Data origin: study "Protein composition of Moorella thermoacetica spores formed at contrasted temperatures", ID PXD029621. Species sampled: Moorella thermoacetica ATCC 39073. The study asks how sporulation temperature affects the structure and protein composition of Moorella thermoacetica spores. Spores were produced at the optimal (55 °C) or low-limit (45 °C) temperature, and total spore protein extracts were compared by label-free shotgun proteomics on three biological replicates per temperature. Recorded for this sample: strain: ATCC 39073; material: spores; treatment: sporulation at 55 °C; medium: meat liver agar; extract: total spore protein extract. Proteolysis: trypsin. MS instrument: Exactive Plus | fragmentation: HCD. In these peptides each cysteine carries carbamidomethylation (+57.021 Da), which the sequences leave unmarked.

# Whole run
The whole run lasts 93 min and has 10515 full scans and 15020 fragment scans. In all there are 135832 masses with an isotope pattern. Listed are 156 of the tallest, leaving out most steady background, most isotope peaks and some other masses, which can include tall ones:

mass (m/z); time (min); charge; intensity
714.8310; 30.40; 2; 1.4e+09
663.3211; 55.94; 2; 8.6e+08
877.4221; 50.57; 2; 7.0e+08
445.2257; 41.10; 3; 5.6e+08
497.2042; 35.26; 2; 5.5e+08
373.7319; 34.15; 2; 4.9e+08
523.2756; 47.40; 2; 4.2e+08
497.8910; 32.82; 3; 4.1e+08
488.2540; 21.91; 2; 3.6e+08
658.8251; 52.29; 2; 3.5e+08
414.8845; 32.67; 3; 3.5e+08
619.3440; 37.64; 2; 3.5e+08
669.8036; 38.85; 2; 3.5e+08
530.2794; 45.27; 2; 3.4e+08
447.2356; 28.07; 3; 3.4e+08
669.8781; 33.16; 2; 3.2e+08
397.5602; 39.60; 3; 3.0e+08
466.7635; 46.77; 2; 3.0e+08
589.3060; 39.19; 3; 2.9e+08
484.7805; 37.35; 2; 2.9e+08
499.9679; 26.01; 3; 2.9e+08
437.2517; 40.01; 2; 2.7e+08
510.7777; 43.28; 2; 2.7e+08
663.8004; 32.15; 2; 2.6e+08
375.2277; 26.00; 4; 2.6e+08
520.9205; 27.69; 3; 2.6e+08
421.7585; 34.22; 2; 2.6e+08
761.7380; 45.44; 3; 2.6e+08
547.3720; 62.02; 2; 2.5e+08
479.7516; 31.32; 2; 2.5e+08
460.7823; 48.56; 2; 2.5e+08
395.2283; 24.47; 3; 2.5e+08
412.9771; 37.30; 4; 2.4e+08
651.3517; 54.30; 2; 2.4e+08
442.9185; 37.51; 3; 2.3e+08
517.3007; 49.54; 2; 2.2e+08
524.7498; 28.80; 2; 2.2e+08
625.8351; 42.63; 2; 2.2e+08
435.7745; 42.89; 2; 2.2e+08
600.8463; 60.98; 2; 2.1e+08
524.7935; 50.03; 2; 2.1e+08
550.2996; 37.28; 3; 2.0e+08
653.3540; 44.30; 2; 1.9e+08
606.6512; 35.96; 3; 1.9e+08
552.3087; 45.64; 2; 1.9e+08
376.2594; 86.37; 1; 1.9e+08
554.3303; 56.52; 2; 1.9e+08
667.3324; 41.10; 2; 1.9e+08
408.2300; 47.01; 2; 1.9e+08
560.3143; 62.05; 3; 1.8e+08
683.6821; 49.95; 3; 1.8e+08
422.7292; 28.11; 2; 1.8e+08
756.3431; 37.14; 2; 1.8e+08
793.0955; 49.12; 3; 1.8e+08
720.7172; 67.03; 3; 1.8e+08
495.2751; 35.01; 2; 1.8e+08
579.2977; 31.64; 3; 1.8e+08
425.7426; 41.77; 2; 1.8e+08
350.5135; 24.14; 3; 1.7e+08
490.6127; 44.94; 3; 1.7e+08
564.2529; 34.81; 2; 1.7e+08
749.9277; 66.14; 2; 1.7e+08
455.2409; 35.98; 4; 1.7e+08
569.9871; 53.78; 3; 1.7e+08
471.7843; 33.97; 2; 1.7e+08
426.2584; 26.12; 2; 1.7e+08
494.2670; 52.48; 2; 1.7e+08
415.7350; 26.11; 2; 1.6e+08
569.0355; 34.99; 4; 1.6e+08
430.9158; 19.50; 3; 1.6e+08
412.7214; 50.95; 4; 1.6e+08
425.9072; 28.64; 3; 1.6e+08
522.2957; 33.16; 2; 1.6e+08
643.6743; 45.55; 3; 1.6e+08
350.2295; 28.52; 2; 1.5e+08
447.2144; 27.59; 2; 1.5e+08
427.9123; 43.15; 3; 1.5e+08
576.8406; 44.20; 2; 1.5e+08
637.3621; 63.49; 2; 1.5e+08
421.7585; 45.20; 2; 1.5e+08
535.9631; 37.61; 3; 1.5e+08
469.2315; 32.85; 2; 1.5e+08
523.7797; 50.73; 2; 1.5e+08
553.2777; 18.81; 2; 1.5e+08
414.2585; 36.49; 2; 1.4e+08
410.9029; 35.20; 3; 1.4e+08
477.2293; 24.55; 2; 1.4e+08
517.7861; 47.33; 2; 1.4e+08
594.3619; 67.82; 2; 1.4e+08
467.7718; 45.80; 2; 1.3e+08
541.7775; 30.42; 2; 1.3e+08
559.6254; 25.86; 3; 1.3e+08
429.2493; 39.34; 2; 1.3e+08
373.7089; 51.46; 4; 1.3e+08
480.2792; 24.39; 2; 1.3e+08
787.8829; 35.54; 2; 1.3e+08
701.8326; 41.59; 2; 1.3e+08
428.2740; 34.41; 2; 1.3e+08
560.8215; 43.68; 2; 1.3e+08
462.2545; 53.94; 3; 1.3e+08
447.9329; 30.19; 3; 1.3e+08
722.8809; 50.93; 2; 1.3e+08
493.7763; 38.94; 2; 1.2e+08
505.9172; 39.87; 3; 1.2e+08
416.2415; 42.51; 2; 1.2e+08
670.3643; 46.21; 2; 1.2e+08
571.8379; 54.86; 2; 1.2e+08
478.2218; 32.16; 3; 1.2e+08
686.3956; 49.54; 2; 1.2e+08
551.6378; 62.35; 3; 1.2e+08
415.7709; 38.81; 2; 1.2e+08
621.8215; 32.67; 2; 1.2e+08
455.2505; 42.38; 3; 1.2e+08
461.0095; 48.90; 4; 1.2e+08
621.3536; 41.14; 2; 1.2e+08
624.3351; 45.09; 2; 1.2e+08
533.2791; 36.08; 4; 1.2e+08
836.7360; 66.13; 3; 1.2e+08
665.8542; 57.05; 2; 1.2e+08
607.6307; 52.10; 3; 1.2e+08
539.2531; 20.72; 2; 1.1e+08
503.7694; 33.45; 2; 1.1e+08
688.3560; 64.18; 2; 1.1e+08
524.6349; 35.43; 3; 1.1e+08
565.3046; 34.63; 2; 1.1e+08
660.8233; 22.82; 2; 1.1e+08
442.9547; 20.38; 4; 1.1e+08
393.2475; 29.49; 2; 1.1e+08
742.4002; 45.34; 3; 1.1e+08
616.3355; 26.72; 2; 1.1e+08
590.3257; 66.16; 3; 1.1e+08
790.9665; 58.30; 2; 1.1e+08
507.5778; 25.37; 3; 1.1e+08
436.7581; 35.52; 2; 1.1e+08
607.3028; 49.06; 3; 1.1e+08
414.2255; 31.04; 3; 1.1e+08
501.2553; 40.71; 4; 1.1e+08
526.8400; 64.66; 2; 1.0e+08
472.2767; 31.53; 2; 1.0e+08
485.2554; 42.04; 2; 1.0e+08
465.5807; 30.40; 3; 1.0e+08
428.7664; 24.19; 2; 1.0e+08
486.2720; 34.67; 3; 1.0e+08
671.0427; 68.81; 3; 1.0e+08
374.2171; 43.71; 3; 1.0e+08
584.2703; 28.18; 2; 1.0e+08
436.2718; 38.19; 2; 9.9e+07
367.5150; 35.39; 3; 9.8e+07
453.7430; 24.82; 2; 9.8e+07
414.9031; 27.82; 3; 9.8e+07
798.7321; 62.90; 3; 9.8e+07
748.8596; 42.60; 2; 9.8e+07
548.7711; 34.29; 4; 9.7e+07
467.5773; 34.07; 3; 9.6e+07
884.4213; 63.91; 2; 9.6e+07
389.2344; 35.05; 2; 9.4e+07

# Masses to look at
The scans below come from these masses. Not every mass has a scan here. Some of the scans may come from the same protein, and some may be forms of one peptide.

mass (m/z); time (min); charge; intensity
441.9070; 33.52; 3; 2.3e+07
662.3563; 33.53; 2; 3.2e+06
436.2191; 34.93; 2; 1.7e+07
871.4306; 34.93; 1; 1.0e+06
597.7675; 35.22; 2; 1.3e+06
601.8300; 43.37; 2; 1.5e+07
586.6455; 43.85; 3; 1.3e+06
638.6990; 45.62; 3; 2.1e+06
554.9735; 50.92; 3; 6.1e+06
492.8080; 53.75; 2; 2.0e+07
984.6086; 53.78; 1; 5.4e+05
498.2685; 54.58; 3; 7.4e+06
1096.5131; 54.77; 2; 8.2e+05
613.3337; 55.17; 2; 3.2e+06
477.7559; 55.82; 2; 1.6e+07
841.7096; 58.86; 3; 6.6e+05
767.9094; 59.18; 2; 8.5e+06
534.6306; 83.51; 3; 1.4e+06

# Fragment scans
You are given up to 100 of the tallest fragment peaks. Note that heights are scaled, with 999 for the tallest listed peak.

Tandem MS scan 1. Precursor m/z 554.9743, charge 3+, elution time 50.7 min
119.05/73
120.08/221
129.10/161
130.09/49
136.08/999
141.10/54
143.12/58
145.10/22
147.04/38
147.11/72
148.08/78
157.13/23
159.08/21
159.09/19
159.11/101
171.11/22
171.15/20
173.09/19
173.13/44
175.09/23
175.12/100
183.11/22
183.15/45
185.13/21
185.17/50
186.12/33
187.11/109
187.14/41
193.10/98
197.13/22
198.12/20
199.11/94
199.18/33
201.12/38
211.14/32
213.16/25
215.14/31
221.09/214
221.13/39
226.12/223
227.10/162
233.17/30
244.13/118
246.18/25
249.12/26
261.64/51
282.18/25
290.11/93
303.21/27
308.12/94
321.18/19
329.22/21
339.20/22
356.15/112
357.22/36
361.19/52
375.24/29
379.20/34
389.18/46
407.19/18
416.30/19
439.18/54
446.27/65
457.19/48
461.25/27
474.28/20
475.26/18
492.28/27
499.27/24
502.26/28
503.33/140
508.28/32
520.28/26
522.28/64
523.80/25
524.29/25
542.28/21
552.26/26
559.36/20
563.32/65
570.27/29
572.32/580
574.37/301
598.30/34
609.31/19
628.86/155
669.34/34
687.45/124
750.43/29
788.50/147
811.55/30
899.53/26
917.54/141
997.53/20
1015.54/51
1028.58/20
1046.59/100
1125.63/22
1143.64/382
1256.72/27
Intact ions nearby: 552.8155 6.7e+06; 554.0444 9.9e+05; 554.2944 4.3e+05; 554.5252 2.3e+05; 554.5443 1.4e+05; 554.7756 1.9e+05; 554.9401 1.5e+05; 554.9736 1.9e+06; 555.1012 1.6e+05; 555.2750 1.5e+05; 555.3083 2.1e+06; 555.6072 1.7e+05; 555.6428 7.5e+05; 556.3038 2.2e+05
Matched peaks: 129.10 is y1-H2O, 130.09 is y1-NH3, 136.08 is imm. Y, 147.11 is y1, 157.13 is internal LA-CO, 159.08 is internal AS, 159.11 is internal SV-CO, 173.13 is internal SI-CO, 183.11 is internal SI-H2O, 183.15 is internal LP-CO, 185.13 is internal LA, 185.17 is internal VL-CO, 187.11 is internal SV, 187.14 is internal TL-CO, 193.10 is a2, 197.13 is internal TL-H2O, 199.11 is internal PE-CO, 201.12 is internal SI, 211.14 is internal LP, 213.16 is internal VL, 215.14 is internal TL, 221.09 is b2, 226.12 is internal GSV-H2O, 227.10 is internal PE, 244.13 is internal GSV, 290.11 is b3-H2O, 303.21 is y2, 308.12 is b3, 356.15 is internal PEE, 357.22 is internal GSVL, 379.20 is a4, 389.18 is b4-H2O, 407.19 is b4, 416.30 is y3, 457.19 is internal PEET, 492.28 is a5, 502.26 is b5-H2O, 503.33 is y4, 520.28 is b5, 523.80 is y9^2, 524.29 is y9^2+i, 563.32 is y10-H2O^2, 570.27 is internal PEETL, 572.32 is y10^2, 574.37 is y5, 628.86 is y11^2, 687.45 is y6, 750.43 is y14^2, 788.50 is y7, 899.53 is y8-H2O, 917.54 is y8, 1028.58 is y9-H2O, 1046.59 is y9, 1125.63 is y10-H2O, 1143.64 is y10, 1256.72 is y11
Candidate: YGSVLPEETLASIRK
Probability correct: 0.99

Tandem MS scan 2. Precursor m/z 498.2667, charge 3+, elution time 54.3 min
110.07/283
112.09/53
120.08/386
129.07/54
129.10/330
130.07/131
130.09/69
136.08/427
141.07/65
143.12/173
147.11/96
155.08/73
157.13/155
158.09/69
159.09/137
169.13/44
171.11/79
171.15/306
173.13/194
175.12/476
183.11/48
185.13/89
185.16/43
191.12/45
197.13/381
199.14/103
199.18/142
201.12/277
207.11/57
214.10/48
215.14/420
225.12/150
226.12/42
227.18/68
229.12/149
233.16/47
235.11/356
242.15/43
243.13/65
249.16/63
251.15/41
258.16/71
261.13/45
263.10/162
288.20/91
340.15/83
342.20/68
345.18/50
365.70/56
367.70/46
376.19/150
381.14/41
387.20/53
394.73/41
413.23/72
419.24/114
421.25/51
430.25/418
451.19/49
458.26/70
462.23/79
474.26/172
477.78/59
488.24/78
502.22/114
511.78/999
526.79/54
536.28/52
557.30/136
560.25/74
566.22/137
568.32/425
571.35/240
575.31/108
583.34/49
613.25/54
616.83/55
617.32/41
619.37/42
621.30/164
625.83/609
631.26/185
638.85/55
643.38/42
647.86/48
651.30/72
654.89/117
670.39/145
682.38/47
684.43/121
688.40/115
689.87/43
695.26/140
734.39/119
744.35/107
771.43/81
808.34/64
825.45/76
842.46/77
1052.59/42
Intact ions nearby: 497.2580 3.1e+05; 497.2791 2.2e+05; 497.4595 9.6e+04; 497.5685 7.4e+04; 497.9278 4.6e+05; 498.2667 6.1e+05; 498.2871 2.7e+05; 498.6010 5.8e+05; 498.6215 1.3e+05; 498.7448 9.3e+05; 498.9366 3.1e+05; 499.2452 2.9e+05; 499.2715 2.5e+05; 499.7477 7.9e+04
Matched peaks: 112.09 is imm. R-NH3, 120.08 is imm. F, 136.08 is imm. Y, 158.09 is y1-NH3, 175.12 is y1, 215.14 is a2, 225.12 is b2-H2O, 243.13 is b2, 340.15 is b3-H2O, 342.20 is internal LDL, 394.73 is y6^2, 419.24 is y3, 430.25 is y7^2, 511.78 is y8^2, 568.32 is y9^2, 616.83 is y10-H2O^2, 617.32 is y10-NH3^2, 625.83 is y10^2, 682.38 is y11^2, 771.43 is y6-NH3, 842.46 is y7-NH3
Candidate: ELDLYANVRPFR
Probability correct: 0.99
Likely co-fragmented peptide: VVELGGLHIIGTER (3+), giving 199.14 is b2, 462.23 is y4, 575.31 is y5, 688.40 is y6, 825.45 is y7, 1052.59 is y10

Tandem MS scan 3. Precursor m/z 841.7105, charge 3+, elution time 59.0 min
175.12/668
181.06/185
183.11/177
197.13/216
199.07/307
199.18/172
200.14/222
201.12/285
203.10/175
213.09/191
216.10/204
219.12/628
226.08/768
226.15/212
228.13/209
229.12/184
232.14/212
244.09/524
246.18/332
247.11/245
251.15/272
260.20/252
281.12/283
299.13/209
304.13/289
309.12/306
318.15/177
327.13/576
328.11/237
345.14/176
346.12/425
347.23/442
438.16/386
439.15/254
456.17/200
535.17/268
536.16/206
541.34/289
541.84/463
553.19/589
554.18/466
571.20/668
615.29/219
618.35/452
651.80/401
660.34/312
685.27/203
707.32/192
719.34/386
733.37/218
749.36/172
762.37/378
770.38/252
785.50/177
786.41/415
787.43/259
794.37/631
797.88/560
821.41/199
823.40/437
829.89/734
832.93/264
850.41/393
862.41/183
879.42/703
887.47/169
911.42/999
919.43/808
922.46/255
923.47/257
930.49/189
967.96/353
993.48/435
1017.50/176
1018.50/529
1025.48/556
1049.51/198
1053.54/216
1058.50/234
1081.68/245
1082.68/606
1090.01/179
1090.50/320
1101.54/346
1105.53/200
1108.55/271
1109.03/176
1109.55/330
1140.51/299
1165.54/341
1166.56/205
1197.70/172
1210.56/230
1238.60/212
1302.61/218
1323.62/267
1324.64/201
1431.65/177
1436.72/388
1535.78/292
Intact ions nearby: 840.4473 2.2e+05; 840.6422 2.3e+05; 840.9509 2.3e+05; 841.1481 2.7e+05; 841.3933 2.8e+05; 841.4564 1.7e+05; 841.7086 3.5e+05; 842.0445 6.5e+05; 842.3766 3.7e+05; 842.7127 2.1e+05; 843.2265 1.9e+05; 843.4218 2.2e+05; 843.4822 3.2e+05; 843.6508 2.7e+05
Matched peaks: 216.10 is a2, 226.08 is b2-H2O, 228.13 is internal AGV, 244.09 is b2, 260.20 is y2, 327.13 is b3-H2O, 328.11 is b3-NH3, 345.14 is b3, 346.12 is internal TED, 347.23 is y3, 456.17 is b4-H2O, 571.20 is b5-H2O, 618.35 is y6, 651.80 is y12^2, 685.27 is b6-NH3, 707.32 is y13-H2O^2, 733.37 is y7, 762.37 is y15-CH4SO^2, 794.37 is y15^2, 797.88 is y16-CH4SO^2, 829.89 is y16^2, 862.41 is y8, 879.42 is y17-CH4SO^2, 911.42 is y17^2, 919.43 is y9, 967.96 is y18^2, 993.48 is y19-CH4SO^2, 1018.50 is y10, 1025.48 is y19^2, 1090.01 is y20^2, 1090.50 is y20^2+i, 1101.54 is y11-CH4SO, 1140.51 is y21^2, 1165.54 is y11, 1238.60 is y12-CH4SO, 1302.61 is y12, 1431.65 is y13
Candidate: ENTEDLYAGVEHM[Oxidation]VGEDAAESIK
Probability correct: 0.99

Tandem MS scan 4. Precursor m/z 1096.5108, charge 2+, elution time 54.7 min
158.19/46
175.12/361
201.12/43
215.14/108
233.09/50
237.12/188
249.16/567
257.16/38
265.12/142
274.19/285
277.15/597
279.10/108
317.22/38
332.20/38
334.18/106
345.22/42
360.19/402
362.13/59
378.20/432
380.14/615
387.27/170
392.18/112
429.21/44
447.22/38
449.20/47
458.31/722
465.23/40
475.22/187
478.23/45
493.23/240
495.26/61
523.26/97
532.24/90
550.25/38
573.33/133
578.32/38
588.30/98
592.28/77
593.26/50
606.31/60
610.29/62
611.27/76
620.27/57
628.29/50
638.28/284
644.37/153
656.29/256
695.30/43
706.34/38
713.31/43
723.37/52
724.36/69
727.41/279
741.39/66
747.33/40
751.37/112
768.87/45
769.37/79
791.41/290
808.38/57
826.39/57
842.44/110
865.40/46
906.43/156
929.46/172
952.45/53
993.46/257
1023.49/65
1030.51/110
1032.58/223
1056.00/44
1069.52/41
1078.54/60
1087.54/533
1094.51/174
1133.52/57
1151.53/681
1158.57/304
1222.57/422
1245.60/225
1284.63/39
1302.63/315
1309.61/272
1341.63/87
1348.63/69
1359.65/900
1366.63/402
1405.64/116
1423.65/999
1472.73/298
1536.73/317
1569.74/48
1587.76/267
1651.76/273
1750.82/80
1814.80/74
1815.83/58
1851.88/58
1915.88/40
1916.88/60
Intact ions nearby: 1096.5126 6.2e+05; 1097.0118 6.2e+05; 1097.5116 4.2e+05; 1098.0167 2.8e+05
Matched peaks: 175.12 is y1, 215.14 is internal LT, 237.12 is internal TY-CO, 249.16 is a2, 257.16 is y2-NH3, 265.12 is internal TY, 274.19 is y2, 277.15 is b2, 279.10 is internal YD, 360.19 is b3-H2O, 362.13 is internal TYD-H2O, 378.20 is b3, 380.14 is internal TYD, 387.27 is y3, 392.18 is internal YDL, 449.20 is internal YDLG, 458.31 is y4, 493.23 is internal LTYD, 523.26 is b4-H2O, 573.33 is y5, 638.28 is b5-H2O, 644.37 is y6, 656.29 is b5, 727.41 is y7-CH4SO, 751.37 is b6-H2O, 768.87 is y16^2, 769.37 is b6, 791.41 is y7, 808.38 is b7-H2O, 826.39 is b7, 842.44 is y8-CH4SO, 865.40 is b8-H2O, 906.43 is y8, 929.46 is y9-CH4SO, 952.45 is b9-H2O, 993.46 is y9, 1030.51 is y10-CH4SO, 1087.54 is y11-CH4SO, 1094.51 is y10, 1133.52 is y11-H2O, 1151.53 is y11, 1158.57 is y12-CH4SO, 1222.57 is y12, 1245.60 is y13-CH4SO, 1302.63 is y14-CH4SO, 1309.61 is y13, 1359.65 is y15-CH4SO, 1366.63 is y14, 1405.64 is y15-H2O, 1423.65 is y15, 1472.73 is y16-CH4SO, 1536.73 is y16, 1587.76 is y17-CH4SO, 1651.76 is y17, 1750.82 is y18-CH4SO, 1814.80 is y18, 1851.88 is y19-CH4SO
Candidate: YLTYDLGGSAGTSDM[Oxidation]ADAIVR
Probability correct: 0.99

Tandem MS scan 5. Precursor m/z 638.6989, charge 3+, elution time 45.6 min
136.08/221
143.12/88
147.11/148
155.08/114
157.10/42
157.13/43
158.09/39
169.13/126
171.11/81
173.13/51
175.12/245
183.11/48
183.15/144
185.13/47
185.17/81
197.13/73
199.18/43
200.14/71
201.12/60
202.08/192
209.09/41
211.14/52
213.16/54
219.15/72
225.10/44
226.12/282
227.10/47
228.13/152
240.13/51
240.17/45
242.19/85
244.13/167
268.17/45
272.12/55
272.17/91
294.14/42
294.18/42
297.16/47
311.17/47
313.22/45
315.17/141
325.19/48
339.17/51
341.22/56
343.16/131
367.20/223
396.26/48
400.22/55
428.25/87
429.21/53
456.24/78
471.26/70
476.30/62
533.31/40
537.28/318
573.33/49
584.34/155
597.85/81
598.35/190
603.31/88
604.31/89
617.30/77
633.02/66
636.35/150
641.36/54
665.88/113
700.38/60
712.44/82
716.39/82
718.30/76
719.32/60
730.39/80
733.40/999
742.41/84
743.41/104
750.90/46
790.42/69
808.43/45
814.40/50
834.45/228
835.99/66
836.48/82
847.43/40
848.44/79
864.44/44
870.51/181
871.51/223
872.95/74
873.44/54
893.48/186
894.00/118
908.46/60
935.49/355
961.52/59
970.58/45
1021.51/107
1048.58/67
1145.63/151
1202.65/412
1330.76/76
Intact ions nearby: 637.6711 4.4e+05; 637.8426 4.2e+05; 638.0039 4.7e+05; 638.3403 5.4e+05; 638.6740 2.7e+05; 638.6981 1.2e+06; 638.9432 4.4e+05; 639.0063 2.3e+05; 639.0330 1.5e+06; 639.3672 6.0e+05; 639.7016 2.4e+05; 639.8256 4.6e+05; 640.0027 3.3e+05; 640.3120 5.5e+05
Matched peaks: 143.12 is internal VA-CO, 155.08 is internal GP, 157.10 is internal GV, 157.13 is internal AL-CO, 158.09 is y1-NH3, 169.13 is internal PV-CO, 171.11 is internal VA, 175.12 is y1, 183.15 is internal PI-CO, 185.13 is internal AL, 197.13 is internal PV, 211.14 is internal PI, 226.12 is b2-H2O, 227.10 is b2-NH3, 228.13 is internal GVA, 242.19 is internal LK, 244.13 is b2, 268.17 is internal GPI, 272.12 is internal N[Deamidated]GV, 313.22 is internal ALK, 315.17 is internal VGTG, 341.22 is internal GVAL, 343.16 is internal N[Deamidated]GVA, 367.20 is y7^2, 396.26 is internal LKGP, 400.22 is b4, 471.26 is b5, 537.28 is y5, 584.34 is b6, 633.02 is precursor-NH3^3, 636.35 is y6, 665.88 is y13^2, 712.44 is b7, 733.40 is y7, 834.45 is y8, 835.99 is y17^2, 935.49 is y9, 1048.58 is y10, 1145.63 is y11, 1202.65 is y12, 1330.76 is y13
Candidate: KN[Deamidated]GVALKGPITTPVGTGFR
Probability correct: 0.98

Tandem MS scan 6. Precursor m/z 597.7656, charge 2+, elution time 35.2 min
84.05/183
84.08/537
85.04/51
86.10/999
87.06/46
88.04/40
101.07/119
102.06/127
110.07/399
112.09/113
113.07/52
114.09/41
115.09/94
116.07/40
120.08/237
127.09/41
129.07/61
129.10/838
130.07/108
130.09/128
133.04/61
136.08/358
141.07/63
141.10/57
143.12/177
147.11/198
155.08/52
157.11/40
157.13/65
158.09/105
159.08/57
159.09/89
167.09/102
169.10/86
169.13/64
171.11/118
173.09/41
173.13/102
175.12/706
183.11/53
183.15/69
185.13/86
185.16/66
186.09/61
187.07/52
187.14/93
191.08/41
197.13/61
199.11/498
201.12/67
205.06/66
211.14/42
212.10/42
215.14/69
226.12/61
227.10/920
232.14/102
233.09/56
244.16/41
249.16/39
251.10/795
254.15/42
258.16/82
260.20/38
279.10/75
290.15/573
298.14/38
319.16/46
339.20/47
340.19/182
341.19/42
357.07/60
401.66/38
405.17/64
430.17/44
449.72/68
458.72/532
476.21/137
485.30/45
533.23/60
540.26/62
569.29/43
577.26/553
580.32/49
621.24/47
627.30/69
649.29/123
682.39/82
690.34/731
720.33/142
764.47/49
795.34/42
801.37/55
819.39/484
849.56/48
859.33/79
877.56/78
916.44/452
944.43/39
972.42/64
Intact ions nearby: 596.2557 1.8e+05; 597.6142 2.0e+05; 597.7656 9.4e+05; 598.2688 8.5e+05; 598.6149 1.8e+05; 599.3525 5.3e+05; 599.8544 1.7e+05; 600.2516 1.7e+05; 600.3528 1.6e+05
Matched peaks: 84.05 is imm. E-H2O, 86.10 is imm. L/I, 88.04 is a1, 102.06 is imm. E, 112.09 is imm. R-NH3, 136.08 is imm. Y, 155.08 is internal TA-H2O, 157.11 is y1-H2O, 158.09 is y1-NH3, 159.08 is internal AD-CO, 173.09 is internal TA, 175.12 is y1, 187.07 is internal AD, 187.14 is internal IT-CO, 197.13 is internal IT-H2O, 199.11 is internal PE-CO, 215.14 is internal IT, 227.10 is internal PE, 251.10 is a2, 279.10 is b2, 290.15 is y2, 340.19 is internal PEI, 405.17 is y3, 449.72 is y8-H2O^2, 458.72 is y8^2, 476.21 is y4, 577.26 is y5, 627.30 is internal PEITAD, 690.34 is y6, 801.37 is y7-H2O, 819.39 is y7, 916.44 is y8
Candidate: DYPEITADDR
Probability correct: 0.99

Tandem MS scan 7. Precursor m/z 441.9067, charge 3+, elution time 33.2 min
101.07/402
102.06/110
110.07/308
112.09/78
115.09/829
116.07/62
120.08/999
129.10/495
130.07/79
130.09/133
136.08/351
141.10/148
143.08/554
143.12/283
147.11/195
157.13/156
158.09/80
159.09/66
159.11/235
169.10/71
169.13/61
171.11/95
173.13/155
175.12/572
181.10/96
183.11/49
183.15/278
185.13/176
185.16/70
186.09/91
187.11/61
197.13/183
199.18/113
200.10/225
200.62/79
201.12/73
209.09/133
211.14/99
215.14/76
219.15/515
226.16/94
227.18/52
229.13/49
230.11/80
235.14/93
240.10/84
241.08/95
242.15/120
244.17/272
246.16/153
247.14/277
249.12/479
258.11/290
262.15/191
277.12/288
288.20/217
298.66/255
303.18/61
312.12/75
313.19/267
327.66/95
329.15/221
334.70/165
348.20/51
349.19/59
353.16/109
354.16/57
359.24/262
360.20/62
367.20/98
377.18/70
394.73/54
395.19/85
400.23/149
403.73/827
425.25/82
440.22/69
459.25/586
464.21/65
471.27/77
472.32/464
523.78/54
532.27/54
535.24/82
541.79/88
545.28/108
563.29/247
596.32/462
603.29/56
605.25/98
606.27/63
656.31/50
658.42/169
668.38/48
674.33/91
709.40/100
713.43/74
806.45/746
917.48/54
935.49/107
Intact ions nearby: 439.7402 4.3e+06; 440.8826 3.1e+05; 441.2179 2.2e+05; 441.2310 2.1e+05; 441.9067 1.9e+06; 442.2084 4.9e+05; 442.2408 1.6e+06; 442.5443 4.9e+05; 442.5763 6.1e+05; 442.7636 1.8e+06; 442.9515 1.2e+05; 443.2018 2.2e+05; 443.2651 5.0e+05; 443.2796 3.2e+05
Matched peaks: 102.06 is imm. E, 110.07 is imm. H, 115.09 is a2, 120.08 is imm. F, 129.10 is y1-H2O, 130.09 is y1-NH3, 143.08 is b2, 147.11 is y1, 226.16 is y2-H2O, 242.15 is b3, 244.17 is y2, 298.66 is y6^2, 348.20 is internal PIH, 353.16 is internal HGSA, 394.73 is y8-H2O^2, 403.73 is y8^2, 541.79 is y10^2, 563.29 is internal PIHGSA, 596.32 is y6, 709.40 is y7, 806.45 is y8, 917.48 is y9-H2O, 935.49 is y9
Candidate: AAVFEPIHGSAPK
Probability correct: 0.99

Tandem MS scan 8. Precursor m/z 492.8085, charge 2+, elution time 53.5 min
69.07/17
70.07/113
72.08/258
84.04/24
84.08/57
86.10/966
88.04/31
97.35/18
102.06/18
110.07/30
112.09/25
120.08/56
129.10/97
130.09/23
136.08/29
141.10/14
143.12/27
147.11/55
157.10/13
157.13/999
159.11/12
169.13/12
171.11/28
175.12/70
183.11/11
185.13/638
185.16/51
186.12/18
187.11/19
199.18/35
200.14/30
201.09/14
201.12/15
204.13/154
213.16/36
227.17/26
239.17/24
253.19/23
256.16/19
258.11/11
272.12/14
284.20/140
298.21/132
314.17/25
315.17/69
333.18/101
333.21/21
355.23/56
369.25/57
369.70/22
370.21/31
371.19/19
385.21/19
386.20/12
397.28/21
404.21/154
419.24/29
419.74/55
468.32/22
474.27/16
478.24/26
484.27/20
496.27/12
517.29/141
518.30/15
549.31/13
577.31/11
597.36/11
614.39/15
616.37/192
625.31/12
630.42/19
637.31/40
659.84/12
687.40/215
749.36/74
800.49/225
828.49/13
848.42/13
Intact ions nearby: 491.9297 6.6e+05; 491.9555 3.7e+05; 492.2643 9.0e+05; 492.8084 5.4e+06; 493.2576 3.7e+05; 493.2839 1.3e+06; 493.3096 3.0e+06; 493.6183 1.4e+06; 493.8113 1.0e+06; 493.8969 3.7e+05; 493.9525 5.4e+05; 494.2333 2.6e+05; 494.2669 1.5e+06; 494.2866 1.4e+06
Matched peaks: 72.08 is imm. V, 84.04 is imm. E-H2O, 84.08 is imm. K-NH3, 86.10 is imm. L/I, 102.06 is imm. E, 129.10 is y1-H2O, 130.09 is y1-NH3, 143.12 is internal AV-CO, 147.11 is y1, 157.13 is a2, 171.11 is internal AV, 185.13 is b2, 185.16 is internal VL-CO, 186.12 is y2-H2O, 187.11 is y2-NH3, 199.18 is internal IL-CO, 201.09 is internal AE, 204.13 is y2, 213.16 is internal VL, 227.17 is internal IL, 258.11 is internal AEG, 284.20 is internal LAV, 298.21 is b3, 314.17 is internal LAE, 315.17 is y3-H2O, 333.18 is y3, 355.23 is internal AVLA, 369.25 is b4, 371.19 is internal LAEG, 386.20 is y4-H2O, 397.28 is internal ILAV, 404.21 is y4, 468.32 is b5, 517.29 is y5, 616.37 is y6, 687.40 is y7, 800.49 is y8
Candidate: AILAVLAEGK
Probability correct: 0.99

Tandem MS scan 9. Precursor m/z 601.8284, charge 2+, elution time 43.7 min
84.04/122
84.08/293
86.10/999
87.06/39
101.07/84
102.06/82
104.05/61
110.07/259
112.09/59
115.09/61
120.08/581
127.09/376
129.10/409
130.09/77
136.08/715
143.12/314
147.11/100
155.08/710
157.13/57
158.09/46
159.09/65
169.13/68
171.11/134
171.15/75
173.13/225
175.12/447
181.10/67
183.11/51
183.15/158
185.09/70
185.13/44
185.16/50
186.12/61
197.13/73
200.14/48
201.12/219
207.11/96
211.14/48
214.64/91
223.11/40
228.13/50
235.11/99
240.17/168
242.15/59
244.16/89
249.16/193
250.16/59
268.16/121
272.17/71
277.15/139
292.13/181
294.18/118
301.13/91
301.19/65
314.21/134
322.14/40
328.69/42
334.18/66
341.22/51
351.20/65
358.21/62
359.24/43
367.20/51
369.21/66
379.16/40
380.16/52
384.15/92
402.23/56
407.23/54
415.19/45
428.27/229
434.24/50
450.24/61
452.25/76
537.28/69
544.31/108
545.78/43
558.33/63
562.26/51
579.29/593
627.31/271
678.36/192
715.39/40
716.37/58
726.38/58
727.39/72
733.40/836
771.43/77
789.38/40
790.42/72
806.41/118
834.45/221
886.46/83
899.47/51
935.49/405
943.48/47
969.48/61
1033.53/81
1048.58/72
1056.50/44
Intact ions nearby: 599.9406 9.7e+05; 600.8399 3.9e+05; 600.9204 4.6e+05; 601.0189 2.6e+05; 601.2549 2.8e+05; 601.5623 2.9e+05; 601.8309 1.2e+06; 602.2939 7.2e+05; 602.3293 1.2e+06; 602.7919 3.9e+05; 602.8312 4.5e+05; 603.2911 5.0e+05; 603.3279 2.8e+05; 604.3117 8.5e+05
Against scan 5, this peptide measures about 711.43 Da lighter. Shared peaks include scan 5's y1, y5, y7, y7^2, y8, y9 and y10.
Matched peaks: 86.10 is imm. L/I, 112.09 is imm. R-NH3, 120.08 is imm. F, 127.09 is a2, 155.08 is b2, 158.09 is y1-NH3, 175.12 is y1, 240.17 is a3, 250.16 is b3-H2O, 268.16 is b3, 341.22 is a4, 351.20 is b4-H2O, 367.20 is y7^2, 369.21 is b4, 452.25 is b5-H2O, 537.28 is y5, 716.37 is y7-NH3, 733.40 is y7, 834.45 is y8, 935.49 is y9, 1048.58 is y10
Candidate: GPITTPVGTGFR
Probability correct: 0.99

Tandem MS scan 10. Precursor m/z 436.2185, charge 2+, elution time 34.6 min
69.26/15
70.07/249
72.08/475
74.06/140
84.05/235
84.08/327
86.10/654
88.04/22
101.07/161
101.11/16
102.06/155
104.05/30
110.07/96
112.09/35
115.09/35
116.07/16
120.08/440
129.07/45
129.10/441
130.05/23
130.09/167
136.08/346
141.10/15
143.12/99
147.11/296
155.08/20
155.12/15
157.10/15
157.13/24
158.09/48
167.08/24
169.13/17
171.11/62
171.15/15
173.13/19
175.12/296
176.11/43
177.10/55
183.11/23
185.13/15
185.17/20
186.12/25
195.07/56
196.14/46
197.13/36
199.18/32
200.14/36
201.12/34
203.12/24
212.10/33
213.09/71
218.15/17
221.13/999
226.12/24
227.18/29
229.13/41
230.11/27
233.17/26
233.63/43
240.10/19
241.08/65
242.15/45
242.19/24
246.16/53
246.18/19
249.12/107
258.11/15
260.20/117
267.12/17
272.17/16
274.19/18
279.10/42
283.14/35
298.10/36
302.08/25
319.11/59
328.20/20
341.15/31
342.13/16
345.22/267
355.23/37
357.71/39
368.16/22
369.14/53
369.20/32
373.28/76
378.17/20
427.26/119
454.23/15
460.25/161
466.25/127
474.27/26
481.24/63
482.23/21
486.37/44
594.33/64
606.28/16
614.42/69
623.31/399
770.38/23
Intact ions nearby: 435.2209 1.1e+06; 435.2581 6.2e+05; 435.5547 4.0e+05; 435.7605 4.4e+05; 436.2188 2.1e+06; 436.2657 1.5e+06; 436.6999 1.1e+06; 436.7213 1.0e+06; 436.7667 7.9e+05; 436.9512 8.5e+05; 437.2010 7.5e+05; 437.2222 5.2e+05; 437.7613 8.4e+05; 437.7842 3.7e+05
Matched peaks: 72.08 is imm. V, 74.06 is a1, 88.04 is imm. D, 112.09 is imm. R-NH3, 120.08 is imm. F, 136.08 is imm. Y, 143.12 is internal VA-CO, 158.09 is y1-NH3, 171.11 is internal VA, 175.12 is y1, 221.13 is a2, 229.13 is y2-NH3, 246.16 is y2, 249.12 is b2, 279.10 is internal YD, 328.20 is y3-NH3, 345.22 is y3, 378.17 is internal YDV, 460.25 is y4, 606.28 is y5-NH3, 623.31 is y5, 770.38 is y6
Candidate: TFYDVAR
Probability correct: 0.99

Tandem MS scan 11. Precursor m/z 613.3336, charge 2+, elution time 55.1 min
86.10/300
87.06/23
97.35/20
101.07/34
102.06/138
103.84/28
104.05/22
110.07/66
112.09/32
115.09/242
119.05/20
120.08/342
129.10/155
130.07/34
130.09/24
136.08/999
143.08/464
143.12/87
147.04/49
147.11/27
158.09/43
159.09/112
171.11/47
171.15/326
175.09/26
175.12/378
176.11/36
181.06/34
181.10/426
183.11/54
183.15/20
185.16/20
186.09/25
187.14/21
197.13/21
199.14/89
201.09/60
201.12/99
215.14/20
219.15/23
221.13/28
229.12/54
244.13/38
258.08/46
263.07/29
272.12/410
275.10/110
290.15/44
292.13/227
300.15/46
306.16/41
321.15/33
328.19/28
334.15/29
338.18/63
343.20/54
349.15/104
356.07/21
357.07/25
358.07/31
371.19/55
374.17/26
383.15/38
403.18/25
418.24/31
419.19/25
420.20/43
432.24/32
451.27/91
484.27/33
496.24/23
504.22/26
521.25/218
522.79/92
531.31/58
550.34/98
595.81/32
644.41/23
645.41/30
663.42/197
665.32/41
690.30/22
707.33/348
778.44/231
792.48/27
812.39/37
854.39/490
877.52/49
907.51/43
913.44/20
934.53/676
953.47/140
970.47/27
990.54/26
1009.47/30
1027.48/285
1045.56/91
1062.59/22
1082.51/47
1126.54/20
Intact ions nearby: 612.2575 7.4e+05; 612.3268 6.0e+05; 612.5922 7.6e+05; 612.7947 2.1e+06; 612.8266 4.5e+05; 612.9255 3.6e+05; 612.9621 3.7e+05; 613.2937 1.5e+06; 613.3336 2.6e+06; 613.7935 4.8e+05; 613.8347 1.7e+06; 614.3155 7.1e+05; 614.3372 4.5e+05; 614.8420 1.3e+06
Matched peaks: 86.10 is imm. L/I, 101.07 is imm. Q, 112.09 is imm. R-NH3, 136.08 is imm. Y, 158.09 is y1-NH3, 175.12 is y1, 275.10 is b2-NH3, 292.13 is b2, 321.15 is a3, 328.19 is internal VDL, 338.18 is y2, 349.15 is b3, 451.27 is y3, 522.79 is y9-H2O^2, 663.42 is y5, 778.44 is y6, 877.52 is y7, 934.53 is y8, 1045.56 is y9-NH3, 1062.59 is y9
Candidate: YQGVDLVIYR
Probability correct: 0.99
Likely co-fragmented peptide: AAEVFWTNMR (2+), giving 143.08 is b2, 272.12 is b3, 306.16 is y2, 371.19 is b4, 521.25 is y4, 707.33 is y5, 854.39 is y6, 953.47 is y7, 1082.51 is y8

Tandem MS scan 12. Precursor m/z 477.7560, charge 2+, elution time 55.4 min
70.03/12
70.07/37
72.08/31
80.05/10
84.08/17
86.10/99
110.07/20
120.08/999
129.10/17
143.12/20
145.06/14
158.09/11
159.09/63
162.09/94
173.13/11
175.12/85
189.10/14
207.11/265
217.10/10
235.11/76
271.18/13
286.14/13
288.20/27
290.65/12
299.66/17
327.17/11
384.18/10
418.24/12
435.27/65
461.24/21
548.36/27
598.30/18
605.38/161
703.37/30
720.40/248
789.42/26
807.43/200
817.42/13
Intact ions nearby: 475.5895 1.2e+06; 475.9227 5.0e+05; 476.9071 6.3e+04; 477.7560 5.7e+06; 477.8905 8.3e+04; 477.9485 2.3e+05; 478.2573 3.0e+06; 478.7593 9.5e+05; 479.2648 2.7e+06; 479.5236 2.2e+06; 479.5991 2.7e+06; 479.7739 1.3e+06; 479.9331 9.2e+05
Matched peaks: 86.10 is imm. L/I, 120.08 is imm. F, 158.09 is y1-NH3, 175.12 is y1, 207.11 is a2, 217.10 is b2-H2O, 235.11 is b2, 271.18 is y2-NH3, 286.14 is internal DGL, 288.20 is y2, 418.24 is y3-NH3, 435.27 is y3, 548.36 is y4, 605.38 is y5, 703.37 is y6-NH3, 720.40 is y6, 789.42 is y7-H2O, 807.43 is y7
Candidate: FSDGLFLR
Probability correct: 0.99

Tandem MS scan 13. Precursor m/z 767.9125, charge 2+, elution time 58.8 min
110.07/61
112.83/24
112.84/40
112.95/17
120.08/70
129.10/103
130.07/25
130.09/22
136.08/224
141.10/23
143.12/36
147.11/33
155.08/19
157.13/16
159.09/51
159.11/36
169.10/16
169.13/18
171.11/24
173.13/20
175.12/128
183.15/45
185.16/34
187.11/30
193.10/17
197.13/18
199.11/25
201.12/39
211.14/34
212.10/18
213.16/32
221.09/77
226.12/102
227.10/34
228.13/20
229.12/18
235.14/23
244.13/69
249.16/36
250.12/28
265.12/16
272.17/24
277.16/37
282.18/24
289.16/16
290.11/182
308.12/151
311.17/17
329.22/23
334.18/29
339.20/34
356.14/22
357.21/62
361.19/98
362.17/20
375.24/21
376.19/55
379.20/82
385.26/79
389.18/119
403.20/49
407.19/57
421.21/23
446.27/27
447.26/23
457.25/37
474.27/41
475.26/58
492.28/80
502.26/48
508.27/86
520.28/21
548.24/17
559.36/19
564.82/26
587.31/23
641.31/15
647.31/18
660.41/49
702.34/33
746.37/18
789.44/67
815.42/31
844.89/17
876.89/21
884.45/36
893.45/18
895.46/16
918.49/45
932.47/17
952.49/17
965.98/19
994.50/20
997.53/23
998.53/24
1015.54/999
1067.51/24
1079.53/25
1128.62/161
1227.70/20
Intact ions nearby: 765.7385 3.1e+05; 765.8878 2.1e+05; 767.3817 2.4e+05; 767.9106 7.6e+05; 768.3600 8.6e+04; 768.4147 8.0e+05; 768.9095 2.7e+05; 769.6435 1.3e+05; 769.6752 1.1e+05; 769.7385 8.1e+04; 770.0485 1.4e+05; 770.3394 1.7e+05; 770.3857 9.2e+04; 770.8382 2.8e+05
Against scan 1, the neutral mass is about 128.09 Da lighter. Shared peaks include that scan's b2, b3, b4 and b5. Moved by the same mass: scan 1's y2 to 175.12 (y1 here), y4 to 375.24 (y3 here), y5 to 446.27 (y4 here), y6 to 559.36 (y5 here), y7 to 660.41 (y6 here).
Matched peaks: 136.08 is imm. Y, 159.11 is internal SV-CO, 169.10 is internal SV-H2O, 173.13 is internal SI-CO, 175.12 is y1, 183.15 is internal LP-CO, 185.16 is internal VL-CO, 187.11 is internal SV, 193.10 is a2, 199.11 is internal PE-CO, 201.12 is internal SI, 211.14 is internal LP, 213.16 is internal VL, 221.09 is b2, 226.12 is internal GSV-H2O, 227.10 is internal PE, 244.13 is internal GSV, 290.11 is b3-H2O, 308.12 is b3, 356.14 is internal PEE, 357.21 is internal GSVL, 375.24 is y3, 379.20 is a4, 389.18 is b4-H2O, 407.19 is b4, 446.27 is y4, 492.28 is a5, 502.26 is b5-H2O, 508.27 is y9^2, 520.28 is b5, 559.36 is y5, 564.82 is y10^2, 641.31 is internal PEETLA, 660.41 is y6, 746.37 is b7, 789.44 is y7, 918.49 is y8, 997.53 is y9-H2O, 998.53 is y9-H2O+i, 1015.54 is y9, 1128.62 is y10, 1227.70 is y11
Candidate: YGSVLPEETLASIR
Probability correct: 0.99

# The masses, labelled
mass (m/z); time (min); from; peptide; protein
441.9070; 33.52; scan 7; AAVFEPIHGSAPK; Isocitrate dehydrogenase (NADP) (Q2RJT1)
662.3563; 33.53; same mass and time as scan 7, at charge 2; AAVFEPIHGSAPK; Isocitrate dehydrogenase (NADP) (Q2RJT1)
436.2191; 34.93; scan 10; TFYDVAR; Isocitrate dehydrogenase (NADP) (Q2RJT1)
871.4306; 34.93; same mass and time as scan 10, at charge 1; TFYDVAR; Isocitrate dehydrogenase (NADP) (Q2RJT1)
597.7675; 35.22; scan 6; DYPEITADDR; Isocitrate dehydrogenase (NADP) (Q2RJT1)
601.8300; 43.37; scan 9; GPITTPVGTGFR; Isocitrate dehydrogenase (NADP) (Q2RJT1)
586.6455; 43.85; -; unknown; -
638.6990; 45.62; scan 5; KN[Deamidated]GVALKGPITTPVGTGFR; Isocitrate dehydrogenase (NADP) (Q2RJT1)
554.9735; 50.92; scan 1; YGSVLPEETLASIRK; Isocitrate dehydrogenase (NADP) (Q2RJT1)
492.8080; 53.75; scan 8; AILAVLAEGK; Isocitrate dehydrogenase (NADP) (Q2RJT1)
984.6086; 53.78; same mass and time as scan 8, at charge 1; AILAVLAEGK; Isocitrate dehydrogenase (NADP) (Q2RJT1)
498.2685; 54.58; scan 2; ELDLYANVRPFR; Isocitrate dehydrogenase (NADP) (Q2RJT1)
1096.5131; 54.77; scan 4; YLTYDLGGSAGTSDM[Oxidation]ADAIVR; Isocitrate dehydrogenase (NADP) (Q2RJT1)
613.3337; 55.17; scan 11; YQGVDLVIYR; Isocitrate dehydrogenase (NADP) (Q2RJT1)
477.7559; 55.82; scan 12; FSDGLFLR; Isocitrate dehydrogenase (NADP) (Q2RJT1)
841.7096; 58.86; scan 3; ENTEDLYAGVEHM[Oxidation]VGEDAAESIK; Isocitrate dehydrogenase (NADP) (Q2RJT1)
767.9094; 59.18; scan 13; YGSVLPEETLASIR; Isocitrate dehydrogenase (NADP) (Q2RJT1)
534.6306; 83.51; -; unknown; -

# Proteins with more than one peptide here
- Scans 1, 2, 3, 4, 5, 6, 7, 8, 9, 10, 11, 12 and 13: 13 peptides of Isocitrate dehydrogenase (NADP) (Moth_0993, Q2RJT1). These scans cover residues 48-80, 89-100, 109-141, 178-202, 254-266 and 301-331 of its 336 residues.